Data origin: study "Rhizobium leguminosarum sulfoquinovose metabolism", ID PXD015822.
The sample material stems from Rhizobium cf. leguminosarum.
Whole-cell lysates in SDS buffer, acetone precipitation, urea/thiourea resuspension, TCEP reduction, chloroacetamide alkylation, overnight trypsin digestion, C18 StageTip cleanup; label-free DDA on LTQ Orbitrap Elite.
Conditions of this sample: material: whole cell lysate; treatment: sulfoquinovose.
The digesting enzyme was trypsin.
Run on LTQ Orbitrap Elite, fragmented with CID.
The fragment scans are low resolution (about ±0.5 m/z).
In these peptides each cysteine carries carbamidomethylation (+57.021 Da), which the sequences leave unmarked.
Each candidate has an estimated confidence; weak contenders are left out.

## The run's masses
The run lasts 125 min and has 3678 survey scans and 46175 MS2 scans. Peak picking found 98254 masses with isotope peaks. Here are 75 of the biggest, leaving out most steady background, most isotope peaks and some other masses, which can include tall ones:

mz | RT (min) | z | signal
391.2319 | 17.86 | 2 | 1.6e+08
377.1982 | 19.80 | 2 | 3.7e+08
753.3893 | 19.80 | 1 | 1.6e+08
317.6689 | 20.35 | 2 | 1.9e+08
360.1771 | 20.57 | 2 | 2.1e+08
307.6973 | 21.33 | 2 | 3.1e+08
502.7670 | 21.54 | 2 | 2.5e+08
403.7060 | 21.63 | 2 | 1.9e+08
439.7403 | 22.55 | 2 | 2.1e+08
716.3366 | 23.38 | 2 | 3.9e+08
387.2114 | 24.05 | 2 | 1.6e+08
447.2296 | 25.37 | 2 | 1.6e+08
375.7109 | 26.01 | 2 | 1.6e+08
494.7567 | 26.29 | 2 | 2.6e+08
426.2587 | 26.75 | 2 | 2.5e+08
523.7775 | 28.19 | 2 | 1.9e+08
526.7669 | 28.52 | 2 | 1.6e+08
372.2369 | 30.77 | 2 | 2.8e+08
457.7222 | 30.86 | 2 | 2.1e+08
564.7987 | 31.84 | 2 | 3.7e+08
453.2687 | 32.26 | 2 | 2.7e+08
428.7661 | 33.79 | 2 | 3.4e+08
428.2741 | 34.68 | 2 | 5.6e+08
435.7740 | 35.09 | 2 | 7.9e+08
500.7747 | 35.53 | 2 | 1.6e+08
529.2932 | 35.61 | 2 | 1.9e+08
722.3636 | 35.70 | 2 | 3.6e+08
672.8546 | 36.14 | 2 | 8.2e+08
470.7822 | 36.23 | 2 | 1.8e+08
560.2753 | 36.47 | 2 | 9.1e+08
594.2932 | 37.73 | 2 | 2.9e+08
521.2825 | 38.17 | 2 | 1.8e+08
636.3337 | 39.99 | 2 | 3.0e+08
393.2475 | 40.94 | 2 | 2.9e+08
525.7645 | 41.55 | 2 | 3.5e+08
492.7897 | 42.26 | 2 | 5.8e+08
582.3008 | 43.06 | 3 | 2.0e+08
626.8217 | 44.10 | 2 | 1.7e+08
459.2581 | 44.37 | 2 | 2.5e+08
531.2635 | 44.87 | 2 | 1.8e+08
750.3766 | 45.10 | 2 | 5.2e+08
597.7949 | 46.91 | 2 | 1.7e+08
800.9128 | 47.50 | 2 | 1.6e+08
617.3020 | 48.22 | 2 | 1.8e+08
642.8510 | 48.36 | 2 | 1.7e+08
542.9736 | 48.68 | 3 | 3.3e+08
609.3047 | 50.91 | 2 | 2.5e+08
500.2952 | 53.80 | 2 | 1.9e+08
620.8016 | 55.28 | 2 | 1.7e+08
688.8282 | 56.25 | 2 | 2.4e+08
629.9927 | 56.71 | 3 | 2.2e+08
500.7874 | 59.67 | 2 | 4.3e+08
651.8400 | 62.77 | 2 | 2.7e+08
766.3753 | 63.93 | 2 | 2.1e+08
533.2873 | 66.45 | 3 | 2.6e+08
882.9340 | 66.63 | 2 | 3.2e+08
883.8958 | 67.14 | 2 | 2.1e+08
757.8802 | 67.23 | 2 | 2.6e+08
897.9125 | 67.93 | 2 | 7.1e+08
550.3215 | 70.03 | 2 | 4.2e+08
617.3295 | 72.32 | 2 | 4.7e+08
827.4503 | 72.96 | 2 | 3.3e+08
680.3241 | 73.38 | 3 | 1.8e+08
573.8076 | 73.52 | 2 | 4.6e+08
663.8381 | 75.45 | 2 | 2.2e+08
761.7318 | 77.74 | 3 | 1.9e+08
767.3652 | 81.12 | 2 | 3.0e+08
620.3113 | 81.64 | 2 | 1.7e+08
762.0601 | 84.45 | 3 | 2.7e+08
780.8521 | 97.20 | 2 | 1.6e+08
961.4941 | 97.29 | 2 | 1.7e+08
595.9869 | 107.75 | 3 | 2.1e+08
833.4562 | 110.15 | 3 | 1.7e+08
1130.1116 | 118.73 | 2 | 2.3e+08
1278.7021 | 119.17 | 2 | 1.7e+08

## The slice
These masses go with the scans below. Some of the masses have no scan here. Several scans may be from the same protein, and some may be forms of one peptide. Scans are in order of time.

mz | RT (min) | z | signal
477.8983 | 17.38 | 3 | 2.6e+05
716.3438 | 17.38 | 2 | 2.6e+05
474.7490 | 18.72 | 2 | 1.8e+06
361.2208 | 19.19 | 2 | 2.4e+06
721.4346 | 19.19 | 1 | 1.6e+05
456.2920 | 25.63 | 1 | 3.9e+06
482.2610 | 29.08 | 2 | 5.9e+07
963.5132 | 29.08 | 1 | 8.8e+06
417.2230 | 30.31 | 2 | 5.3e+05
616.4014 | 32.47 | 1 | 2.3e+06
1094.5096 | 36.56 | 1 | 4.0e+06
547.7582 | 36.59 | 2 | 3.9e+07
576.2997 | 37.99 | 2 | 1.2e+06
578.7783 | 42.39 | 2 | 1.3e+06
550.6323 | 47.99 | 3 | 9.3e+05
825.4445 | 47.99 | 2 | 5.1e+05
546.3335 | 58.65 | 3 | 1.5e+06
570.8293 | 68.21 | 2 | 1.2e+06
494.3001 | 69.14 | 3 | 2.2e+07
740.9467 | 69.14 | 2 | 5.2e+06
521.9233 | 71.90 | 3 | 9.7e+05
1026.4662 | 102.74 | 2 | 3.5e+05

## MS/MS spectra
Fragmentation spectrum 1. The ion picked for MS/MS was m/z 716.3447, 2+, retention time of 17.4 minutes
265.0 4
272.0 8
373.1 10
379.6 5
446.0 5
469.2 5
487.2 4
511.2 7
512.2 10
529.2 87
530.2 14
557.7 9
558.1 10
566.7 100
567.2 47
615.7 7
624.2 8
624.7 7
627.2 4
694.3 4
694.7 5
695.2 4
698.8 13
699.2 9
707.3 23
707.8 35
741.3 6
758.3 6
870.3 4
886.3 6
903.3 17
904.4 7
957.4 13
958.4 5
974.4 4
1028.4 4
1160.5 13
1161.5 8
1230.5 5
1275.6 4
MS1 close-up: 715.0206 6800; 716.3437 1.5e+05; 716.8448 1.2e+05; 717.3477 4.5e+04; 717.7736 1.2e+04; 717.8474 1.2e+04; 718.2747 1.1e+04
Fragment matches: 529.2 = y4, 758.3 = y6, 379.6 = y6 2+, 974.4 = y8, 566.7 = y10 2+, 624.2 = y11 2+, 903.3 = b9, 1160.5 = b11, 511.2 = y4-H2O, 512.2 = y4-NH3, 627.2 = y5-NH3, 741.3 = y6-NH3, 870.3 = y7-NH3, 957.4 = y8-NH3, 1028.4 = y9-NH3, 557.7 = y10-H2O 2+, 1230.5 = y11-NH3, 886.3 = b9-NH3, 272.0 = y2 or a3, 707.8 = parent-H2O 2+, 530.2 = y4 13C, 904.4 = b9 13C, 958.4 = y8-NH3 13C, 1161.5 = b11 13C
Peptide candidates: {"AIDSASENDTRPR": "high"}
From: tRNA (guanine-N(1)-)-methyltransferase (trmD, A0A154IM60, Rhizobium leguminosarum)

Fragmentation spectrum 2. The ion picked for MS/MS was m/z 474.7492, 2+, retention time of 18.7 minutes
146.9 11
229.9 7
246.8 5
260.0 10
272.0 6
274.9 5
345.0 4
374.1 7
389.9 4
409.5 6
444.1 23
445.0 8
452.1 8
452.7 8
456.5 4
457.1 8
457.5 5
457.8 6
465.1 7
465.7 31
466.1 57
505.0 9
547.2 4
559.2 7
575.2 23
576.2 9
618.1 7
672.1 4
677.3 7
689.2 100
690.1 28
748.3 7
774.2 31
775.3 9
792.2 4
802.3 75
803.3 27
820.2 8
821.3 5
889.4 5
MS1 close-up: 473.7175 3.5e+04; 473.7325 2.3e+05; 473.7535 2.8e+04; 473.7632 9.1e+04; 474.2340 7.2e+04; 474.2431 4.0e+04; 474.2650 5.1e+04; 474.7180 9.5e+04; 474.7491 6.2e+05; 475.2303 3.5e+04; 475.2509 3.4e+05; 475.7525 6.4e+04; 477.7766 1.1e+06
Fragment matches: 146.9 = y1, 260.0 = y2, 374.1 = y3, 505.0 = y4, 576.2 = y5, 677.3 = y6, 792.2 = y7, 272.0 = b2, 444.1 = b4, 575.2 = b5, 689.2 = b6, 802.3 = b7, 559.2 = y5-NH3, 672.1 = b6-NH3, 547.2 = a5, 466.1 = parent-H2O 2+, 445.0 = b4 13C, 690.1 = b6 13C, 803.3 = b7 13C
Peptide candidates: {"RDTAMNIK": "high"}
From: Small ribosomal subunit protein uS13 (rpsM, B5ZZ55, Rhizobium leguminosarum)

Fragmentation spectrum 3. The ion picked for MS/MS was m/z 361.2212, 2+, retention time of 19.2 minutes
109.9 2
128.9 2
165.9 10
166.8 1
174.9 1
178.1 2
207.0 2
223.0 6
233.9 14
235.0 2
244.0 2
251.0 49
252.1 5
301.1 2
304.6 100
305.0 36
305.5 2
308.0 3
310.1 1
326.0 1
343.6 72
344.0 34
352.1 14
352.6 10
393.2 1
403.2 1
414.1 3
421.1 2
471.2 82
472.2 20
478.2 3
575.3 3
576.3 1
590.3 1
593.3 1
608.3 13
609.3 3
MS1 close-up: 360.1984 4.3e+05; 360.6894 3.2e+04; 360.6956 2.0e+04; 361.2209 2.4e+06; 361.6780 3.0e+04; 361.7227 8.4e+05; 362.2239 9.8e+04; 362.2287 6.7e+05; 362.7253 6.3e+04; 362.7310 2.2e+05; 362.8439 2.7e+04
Fragment matches: 244.0 = y2, 301.1 = y3, 414.1 = y4, 471.2 = y5, 608.3 = y6, 304.6 = y6 2+, 251.0 = b2, 308.0 = b3, 478.2 = b5, 575.3 = b6, 223.0 = a2, 352.1 = parent-H2O 2+, 109.9 = imm. H, 472.2 = y5 13C, 576.3 = b6 13C, 609.3 = y6 13C
Peptide candidates: {"IHGIGPK": "high"}
From: Small ribosomal subunit protein uS13 (rpsM, B5ZZ55, Rhizobium leguminosarum)

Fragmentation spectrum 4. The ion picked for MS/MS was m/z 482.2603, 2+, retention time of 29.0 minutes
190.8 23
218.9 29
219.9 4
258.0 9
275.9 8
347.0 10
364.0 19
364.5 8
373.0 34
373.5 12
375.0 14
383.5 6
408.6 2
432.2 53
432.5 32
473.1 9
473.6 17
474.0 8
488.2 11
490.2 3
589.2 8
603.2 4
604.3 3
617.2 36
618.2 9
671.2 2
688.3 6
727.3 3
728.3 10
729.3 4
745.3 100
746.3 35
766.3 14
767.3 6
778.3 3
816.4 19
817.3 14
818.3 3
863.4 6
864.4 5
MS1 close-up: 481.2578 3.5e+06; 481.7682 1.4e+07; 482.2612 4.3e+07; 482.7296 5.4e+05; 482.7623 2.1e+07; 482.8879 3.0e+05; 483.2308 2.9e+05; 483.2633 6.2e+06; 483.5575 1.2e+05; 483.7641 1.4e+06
Fragment matches: 275.9 = y2, 375.0 = y3, 488.2 = y4, 617.2 = y5, 745.3 = y6, 373.0 = y6 2+, 816.4 = y7, 408.6 = y7 2+, 218.9 = b2, 347.0 = b3, 589.2 = b5, 688.3 = b6, 817.3 = b7, 258.0 = y2-H2O, 727.3 = y6-H2O, 728.3 = y6-NH3, 364.0 = y6-H2O 2+, 671.2 = b6-NH3, 473.1 = parent-H2O 2+, 618.2 = y5 13C, 729.3 = y6-NH3 13C, 746.3 = y6 13C, 818.3 = b7 13C
Peptide candidates: {"FAQEIVEK": "high"}
From: Small ribosomal subunit protein uS13 (rpsM, B5ZZ55, Rhizobium leguminosarum)

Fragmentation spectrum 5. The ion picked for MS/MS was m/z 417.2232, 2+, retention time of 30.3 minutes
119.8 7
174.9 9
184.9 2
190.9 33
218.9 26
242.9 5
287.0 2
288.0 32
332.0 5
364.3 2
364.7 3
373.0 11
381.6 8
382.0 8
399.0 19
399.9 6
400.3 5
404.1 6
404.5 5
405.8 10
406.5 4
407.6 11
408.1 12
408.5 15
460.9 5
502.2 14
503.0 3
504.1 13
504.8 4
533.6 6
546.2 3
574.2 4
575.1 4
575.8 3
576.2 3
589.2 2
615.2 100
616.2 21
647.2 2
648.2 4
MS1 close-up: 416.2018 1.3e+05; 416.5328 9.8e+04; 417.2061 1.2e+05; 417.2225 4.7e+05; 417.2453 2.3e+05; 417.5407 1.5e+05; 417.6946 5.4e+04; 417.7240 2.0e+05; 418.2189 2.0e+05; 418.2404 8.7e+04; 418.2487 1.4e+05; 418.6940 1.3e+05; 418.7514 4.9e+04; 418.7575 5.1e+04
Fragment matches: 373.0 = y3, 502.2 = y4, 615.2 = y5, 381.6 = y6 2+, 218.9 = b2, 332.0 = b3, 190.9 = a2, 408.1 = parent-H2O 2+, 119.8 = imm. F, 503.0 = y4 13C, 616.2 = y5 13C
Peptide candidates: {"AFLEPEK": "low"}
From: Oxidoreductase (A4A59_16445, A0A154IL89, Rhizobium leguminosarum), if the peptide is right

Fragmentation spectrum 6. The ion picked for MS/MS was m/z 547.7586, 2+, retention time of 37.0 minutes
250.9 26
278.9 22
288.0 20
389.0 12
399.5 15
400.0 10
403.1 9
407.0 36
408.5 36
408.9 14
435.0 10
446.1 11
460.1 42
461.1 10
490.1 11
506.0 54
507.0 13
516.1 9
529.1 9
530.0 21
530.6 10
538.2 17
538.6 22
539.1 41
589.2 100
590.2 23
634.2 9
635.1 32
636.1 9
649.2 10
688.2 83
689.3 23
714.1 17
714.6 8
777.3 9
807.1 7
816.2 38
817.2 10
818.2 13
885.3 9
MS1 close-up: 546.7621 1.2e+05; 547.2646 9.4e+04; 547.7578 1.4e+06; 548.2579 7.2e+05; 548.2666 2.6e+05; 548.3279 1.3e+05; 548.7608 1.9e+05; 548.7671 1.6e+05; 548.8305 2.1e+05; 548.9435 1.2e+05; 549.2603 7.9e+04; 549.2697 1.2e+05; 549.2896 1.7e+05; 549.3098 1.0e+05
Fragment matches: 288.0 = y2, 403.1 = y3, 460.1 = y4, 589.2 = y5, 688.2 = y6, 816.2 = y7, 408.5 = y7 2+, 490.1 = y8 2+, 278.9 = b2, 407.0 = b3, 506.0 = b4, 635.1 = b5, 807.1 = b7, 389.0 = b3-H2O, 250.9 = a2, 538.6 = parent-H2O 2+, 461.1 = y4 13C, 507.0 = b4 13C, 590.2 = y5 13C, 636.1 = b5 13C, 689.3 = y6 13C, 817.2 = y7 13C
Peptide candidates: {"DYQVEGDLR": "high"}
From: Small ribosomal subunit protein uS13 (rpsM, B5ZZ55, Rhizobium leguminosarum)

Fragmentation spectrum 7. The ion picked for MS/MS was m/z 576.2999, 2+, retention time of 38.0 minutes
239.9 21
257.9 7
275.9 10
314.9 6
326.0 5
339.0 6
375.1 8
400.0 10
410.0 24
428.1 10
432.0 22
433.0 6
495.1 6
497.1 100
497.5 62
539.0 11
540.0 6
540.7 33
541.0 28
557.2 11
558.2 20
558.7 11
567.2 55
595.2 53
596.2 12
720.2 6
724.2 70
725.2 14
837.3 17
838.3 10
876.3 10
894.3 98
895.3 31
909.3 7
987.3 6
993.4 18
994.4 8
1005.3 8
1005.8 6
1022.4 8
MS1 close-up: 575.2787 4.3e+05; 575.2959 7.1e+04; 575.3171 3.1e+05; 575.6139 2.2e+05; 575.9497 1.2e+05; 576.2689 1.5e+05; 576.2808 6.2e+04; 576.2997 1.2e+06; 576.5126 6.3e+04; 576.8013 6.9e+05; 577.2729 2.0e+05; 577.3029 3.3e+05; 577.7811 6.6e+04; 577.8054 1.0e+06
Fragment matches: 275.9 = y2, 375.1 = y3, 432.0 = y4, 595.2 = y5, 724.2 = y6, 837.3 = y7, 894.3 = y8, 993.4 = y9, 497.1 = y9 2+, 540.7 = y10 2+, 428.1 = b5, 557.2 = b6, 720.2 = b7, 876.3 = b9, 1005.3 = b10, 239.9 = b3-H2O, 987.3 = b10-H2O, 410.0 = b5-H2O or y7-H2O 2+, 567.2 = parent-H2O 2+, 433.0 = y4 13C, 596.2 = y5 13C, 725.2 = y6 13C, 838.3 = y7 13C, 895.3 = y8 13C, 994.4 = y9 13C
Peptide candidates: {"ASVGLEYGVEK": "high"}
From: Oxidoreductase (A4A59_16445, A0A154IL89, Rhizobium leguminosarum)

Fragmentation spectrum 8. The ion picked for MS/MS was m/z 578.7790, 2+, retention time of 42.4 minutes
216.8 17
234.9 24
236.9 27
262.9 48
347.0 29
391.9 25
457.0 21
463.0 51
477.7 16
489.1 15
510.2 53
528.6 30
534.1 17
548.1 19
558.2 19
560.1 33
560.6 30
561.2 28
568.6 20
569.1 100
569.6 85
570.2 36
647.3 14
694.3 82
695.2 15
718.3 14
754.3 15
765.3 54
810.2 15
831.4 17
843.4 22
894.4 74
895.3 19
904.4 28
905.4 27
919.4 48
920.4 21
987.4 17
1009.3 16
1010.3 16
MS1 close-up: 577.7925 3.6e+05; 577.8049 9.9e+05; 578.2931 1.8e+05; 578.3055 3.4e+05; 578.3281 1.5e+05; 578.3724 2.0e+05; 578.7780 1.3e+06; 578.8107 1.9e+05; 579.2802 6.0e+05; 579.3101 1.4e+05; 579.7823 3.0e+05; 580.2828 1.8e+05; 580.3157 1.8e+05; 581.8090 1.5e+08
Fragment matches: 347.0 = y3, 510.2 = y4, 694.3 = y6, 765.3 = y7, 894.4 = y8, 1009.3 = y9, 262.9 = b2, 391.9 = b3, 463.0 = b4, 647.3 = b6, 810.2 = b7, 1010.3 = b9, 558.2 = b5-H2O, 234.9 = a2, 569.6 = parent-H2O 2+, 695.2 = y6 13C, 895.3 = y8 13C
Peptide candidates: {"FDEAIAYAEK": "high"}
From: Oxidoreductase (A4A59_16445, A0A154IL89, Rhizobium leguminosarum)

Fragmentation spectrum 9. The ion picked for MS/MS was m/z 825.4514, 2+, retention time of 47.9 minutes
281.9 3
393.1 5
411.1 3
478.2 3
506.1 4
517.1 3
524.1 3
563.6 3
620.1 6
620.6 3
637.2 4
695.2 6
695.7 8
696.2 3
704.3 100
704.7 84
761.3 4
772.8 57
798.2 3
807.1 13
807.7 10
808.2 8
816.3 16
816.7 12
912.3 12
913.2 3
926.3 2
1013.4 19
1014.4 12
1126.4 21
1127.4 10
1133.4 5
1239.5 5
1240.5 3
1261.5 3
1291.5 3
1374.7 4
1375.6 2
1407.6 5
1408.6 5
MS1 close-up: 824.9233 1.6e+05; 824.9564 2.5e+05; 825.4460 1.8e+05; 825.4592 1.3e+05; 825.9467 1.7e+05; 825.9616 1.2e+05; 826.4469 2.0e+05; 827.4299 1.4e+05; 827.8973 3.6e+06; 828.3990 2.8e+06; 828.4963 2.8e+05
Fragment matches: 517.1 = y5, 912.3 = y9, 1013.4 = y10, 1126.4 = y11, 563.6 = y11 2+, 1239.5 = y12, 1407.6 = y14, 704.3 = y14 2+, 411.1 = b4, 524.1 = b5, 1133.4 = b11, 1261.5 = b13, 1374.7 = b14, 393.1 = b4-H2O, 506.1 = b5-H2O, 695.7 = y14-H2O 2+ or y14-NH3 2+, 816.3 = parent-H2O 2+, 913.2 = y9 13C, 1014.4 = y10 13C, 1127.4 = y11 13C, 1240.5 = y12 13C, 1375.6 = b14 13C, 1408.6 = y14 13C
Peptide candidates: {"EIPAILTSGNHGAIEK": "fairly high"}
From: tRNA (guanine-N(1)-)-methyltransferase (trmD, A0A154IM60, Rhizobium leguminosarum)

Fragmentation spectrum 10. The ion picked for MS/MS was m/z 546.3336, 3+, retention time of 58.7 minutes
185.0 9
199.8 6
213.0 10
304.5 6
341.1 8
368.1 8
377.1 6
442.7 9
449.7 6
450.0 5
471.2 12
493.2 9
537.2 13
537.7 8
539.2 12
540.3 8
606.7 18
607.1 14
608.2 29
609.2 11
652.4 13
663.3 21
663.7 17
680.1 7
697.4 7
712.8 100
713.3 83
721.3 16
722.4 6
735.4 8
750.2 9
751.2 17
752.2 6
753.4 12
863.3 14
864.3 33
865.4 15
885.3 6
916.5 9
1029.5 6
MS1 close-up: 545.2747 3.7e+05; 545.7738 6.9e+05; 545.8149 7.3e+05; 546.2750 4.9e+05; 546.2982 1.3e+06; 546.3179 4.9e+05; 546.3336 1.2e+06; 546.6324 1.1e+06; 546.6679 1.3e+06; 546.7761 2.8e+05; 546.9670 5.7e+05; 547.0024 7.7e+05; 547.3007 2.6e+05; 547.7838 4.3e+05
Against scan 3, this peptide measures about 915.55 Da heavier. Shared peaks include scan 3's y5, y6 and y6 2+.
Fragment matches: 471.2 = y5, 608.2 = y6, 304.5 = y6 2+, 721.3 = y7, 442.7 = y8 2+, 493.2 = y9 2+, 539.2 = b5, 652.4 = b6, 753.4 = b7, 377.1 = b7 2+, 916.5 = b8, 1029.5 = b9, 697.4 = b13 2+, 735.4 = b7-H2O, 368.1 = b7-H2O 2+, 449.7 = b8-H2O 2+, 609.2 = y6 13C, 722.4 = y7 13C
Peptide candidates: {"RVVIALTYIHGIGPK": "high"}
From: Small ribosomal subunit protein uS13 (rpsM, B5ZZ55, Rhizobium leguminosarum)

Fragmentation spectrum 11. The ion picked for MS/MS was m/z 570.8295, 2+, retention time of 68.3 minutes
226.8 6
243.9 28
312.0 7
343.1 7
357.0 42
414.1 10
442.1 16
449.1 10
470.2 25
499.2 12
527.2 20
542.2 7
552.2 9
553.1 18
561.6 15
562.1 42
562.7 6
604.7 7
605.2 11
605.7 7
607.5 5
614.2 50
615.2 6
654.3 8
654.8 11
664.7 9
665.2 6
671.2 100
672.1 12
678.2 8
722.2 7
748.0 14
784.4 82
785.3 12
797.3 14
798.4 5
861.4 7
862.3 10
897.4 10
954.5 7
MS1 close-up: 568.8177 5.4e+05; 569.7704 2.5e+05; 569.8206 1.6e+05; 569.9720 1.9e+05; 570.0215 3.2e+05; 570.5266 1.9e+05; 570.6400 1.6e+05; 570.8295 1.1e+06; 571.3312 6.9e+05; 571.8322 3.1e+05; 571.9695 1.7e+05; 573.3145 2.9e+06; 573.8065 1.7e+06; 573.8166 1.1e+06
Fragment matches: 614.2 = y6, 671.2 = y7, 784.4 = y8, 897.4 = y9, 449.1 = y9 2+, 954.5 = y10, 243.9 = b2, 357.0 = b3, 470.2 = b4, 527.2 = b5, 442.1 = a4 or y4-H2O, 499.2 = y5-H2O or a5, 562.1 = parent-H2O 2+, 615.2 = y6 13C, 672.1 = y7 13C, 785.3 = y8 13C
Peptide candidates: {"WGIIGPGTIAR": "high"}
From: Oxidoreductase (A4A59_16445, A0A154IL89, Rhizobium leguminosarum)

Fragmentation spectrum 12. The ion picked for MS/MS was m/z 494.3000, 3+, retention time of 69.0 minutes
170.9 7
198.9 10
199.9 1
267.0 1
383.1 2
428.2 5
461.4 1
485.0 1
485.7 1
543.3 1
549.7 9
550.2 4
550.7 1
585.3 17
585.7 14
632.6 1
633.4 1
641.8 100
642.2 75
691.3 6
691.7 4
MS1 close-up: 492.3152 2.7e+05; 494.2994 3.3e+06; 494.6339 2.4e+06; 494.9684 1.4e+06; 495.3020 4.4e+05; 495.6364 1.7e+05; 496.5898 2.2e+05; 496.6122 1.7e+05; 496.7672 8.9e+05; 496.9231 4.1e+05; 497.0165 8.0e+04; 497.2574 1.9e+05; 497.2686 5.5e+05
Fragment matches: 549.7 = y10 2+, 585.3 = y11 2+, 641.8 = y12 2+, 691.3 = y13 2+, 383.1 = b4, 198.9 = b2 or y4-H2O 2+
Peptide candidates: {"VVIALTYIHGIGPK": "fairly high"}
From: Small ribosomal subunit protein uS13 (rpsM, B5ZZ55, Rhizobium leguminosarum)

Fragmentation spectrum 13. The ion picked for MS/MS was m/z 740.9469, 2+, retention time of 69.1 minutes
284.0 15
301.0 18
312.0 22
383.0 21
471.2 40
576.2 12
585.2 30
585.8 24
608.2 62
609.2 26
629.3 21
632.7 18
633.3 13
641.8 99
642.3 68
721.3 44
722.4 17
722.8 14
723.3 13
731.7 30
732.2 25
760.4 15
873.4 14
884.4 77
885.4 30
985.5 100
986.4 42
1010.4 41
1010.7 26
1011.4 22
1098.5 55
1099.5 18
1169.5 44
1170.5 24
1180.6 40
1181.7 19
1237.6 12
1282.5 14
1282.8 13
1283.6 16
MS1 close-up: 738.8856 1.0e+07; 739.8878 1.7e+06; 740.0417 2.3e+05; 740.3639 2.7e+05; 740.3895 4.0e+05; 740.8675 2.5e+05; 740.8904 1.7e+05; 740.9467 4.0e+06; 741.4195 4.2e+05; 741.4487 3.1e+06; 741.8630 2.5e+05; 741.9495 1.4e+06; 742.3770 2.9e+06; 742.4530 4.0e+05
Same neutral mass as scan 12, in a different charge state and at about the same time. Recurring here: that scan's b4, y11 2+ and y12 2+.
Fragment matches: 301.0 = y3, 471.2 = y5, 608.2 = y6, 721.3 = y7, 884.4 = y8, 985.5 = y9, 1098.5 = y10, 1169.5 = y11, 585.2 = y11 2+, 1282.8 = y12, 641.8 = y12 2+, 383.0 = b4, 760.4 = b7, 873.4 = b8, 1010.4 = b9, 1180.6 = b11, 1237.6 = b12, 576.2 = y11-H2O 2+, 284.0 = y3-NH3 or a3, 731.7 = parent-H2O 2+, 609.2 = y6 13C, 722.4 = y7 13C, 885.4 = y8 13C, 986.4 = y9 13C, 1099.5 = y10 13C, 1170.5 = y11 13C, 1181.7 = b11 13C
Peptide candidates: {"VVIALTYIHGIGPK": "high"}
From: Small ribosomal subunit protein uS13 (rpsM, B5ZZ55, Rhizobium leguminosarum)

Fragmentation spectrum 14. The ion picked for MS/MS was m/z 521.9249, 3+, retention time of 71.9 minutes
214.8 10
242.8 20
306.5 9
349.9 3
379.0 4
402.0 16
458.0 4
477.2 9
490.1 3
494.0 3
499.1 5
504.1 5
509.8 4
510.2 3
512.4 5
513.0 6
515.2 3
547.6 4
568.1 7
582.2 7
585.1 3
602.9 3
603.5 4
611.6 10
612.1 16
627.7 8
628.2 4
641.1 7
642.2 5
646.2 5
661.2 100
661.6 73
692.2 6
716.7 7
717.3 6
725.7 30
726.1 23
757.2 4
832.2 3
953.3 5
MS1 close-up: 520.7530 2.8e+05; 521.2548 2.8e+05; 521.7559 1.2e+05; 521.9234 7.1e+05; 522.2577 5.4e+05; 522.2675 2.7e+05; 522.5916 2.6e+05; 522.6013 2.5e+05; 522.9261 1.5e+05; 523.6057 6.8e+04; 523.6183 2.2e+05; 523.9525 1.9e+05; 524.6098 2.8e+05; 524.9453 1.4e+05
Fragment matches: 499.1 = y5, 646.2 = y6, 832.2 = y7, 490.1 = y8 2+, 547.6 = y9 2+, 611.6 = y10 2+, 661.2 = y11 2+, 725.7 = y12 2+, 242.8 = b2, 585.1 = b5, 628.2 = y6-H2O, 568.1 = b5-NH3, 214.8 = y4 2+ or a2
Peptide candidates: {"IEVQDFWFASGHK": "high"}
From: Oxidoreductase (A4A59_16445, A0A154IL89, Rhizobium leguminosarum)

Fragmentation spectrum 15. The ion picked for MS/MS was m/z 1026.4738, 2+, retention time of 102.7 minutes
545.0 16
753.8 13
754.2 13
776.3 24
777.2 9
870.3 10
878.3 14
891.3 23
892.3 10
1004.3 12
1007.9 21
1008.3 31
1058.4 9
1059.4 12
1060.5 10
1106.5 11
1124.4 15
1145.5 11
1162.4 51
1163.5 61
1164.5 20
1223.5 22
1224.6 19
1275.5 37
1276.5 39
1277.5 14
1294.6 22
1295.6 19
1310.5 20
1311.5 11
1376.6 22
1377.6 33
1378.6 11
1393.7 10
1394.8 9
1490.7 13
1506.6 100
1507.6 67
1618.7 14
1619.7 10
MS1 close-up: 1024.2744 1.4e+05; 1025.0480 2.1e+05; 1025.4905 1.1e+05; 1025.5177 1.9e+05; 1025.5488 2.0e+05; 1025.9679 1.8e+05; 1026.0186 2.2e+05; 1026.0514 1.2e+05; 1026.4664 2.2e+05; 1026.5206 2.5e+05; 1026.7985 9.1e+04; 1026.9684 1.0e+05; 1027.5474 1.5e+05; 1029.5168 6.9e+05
Fragment matches: 878.3 = y8, 1124.4 = y10, 1310.5 = y12, 1506.6 = y14, 753.8 = y14 2+, 545.0 = b5, 1490.7 = b14, 1106.5 = y10-H2O, 1145.5 = a11, 1311.5 = y12 13C, 1507.6 = y14 13C
Peptide candidates: {"DNTDVPVGEFVDAMDAEVK at M+1": "low"}
From: Oxidoreductase (A4A59_16445, A0A154IL89, Rhizobium leguminosarum), if the peptide is right

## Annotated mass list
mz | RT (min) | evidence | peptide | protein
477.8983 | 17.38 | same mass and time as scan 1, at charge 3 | AIDSASENDTRPR | trmD
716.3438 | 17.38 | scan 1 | AIDSASENDTRPR | trmD
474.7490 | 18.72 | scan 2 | RDTAMNIK | rpsM
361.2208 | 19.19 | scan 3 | IHGIGPK | rpsM
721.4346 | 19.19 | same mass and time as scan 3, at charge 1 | IHGIGPK | rpsM
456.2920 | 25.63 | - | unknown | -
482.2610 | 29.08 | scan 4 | FAQEIVEK | rpsM
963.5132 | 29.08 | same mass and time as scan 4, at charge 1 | FAQEIVEK | rpsM
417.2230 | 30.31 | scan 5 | AFLEPEK (only a guess) | Oxidoreductase (A0A154IL89), if the peptide is right
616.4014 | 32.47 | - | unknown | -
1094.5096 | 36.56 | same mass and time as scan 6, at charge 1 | DYQVEGDLR | rpsM
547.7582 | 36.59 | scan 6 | DYQVEGDLR | rpsM
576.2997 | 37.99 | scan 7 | ASVGLEYGVEK | Oxidoreductase (A0A154IL89)
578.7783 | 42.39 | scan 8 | FDEAIAYAEK | Oxidoreductase (A0A154IL89)
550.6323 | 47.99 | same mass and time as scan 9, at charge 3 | EIPAILTSGNHGAIEK | trmD
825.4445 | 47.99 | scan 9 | EIPAILTSGNHGAIEK | trmD
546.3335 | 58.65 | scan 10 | RVVIALTYIHGIGPK | rpsM
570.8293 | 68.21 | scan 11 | WGIIGPGTIAR | Oxidoreductase (A0A154IL89)
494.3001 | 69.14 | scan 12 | VVIALTYIHGIGPK | rpsM
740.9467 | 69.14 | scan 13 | VVIALTYIHGIGPK | rpsM
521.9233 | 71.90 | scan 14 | IEVQDFWFASGHK | Oxidoreductase (A0A154IL89)
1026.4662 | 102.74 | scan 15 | DNTDVPVGEFVDAMDAEVK at M+1 (uncertain) | Oxidoreductase (A0A154IL89), if the peptide is right

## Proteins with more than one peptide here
- Scans 1 and 9: 2 peptides of tRNA (guanine-N(1)-)-methyltransferase (trmD, A0A154IM60, Rhizobium leguminosarum). These scans cover residues 72-84 and 191-206 of its 243 residues.
- Scans 2, 3, 4, 6, 10, 12 and 13: 6 peptides of Small ribosomal subunit protein uS13 (rpsM, B5ZZ55, Rhizobium leguminosarum). These scans cover residues 14-36 and 63-79 of its 122 residues.
- Scans 7, 8, 11 and 14: 4 peptides of Oxidoreductase (A4A59_16445, A0A154IL89, Rhizobium leguminosarum). These scans cover residues 9-19, 257-269, 335-345 and 513-522 of its 667 residues. Scans 5 and 15 may belong here too.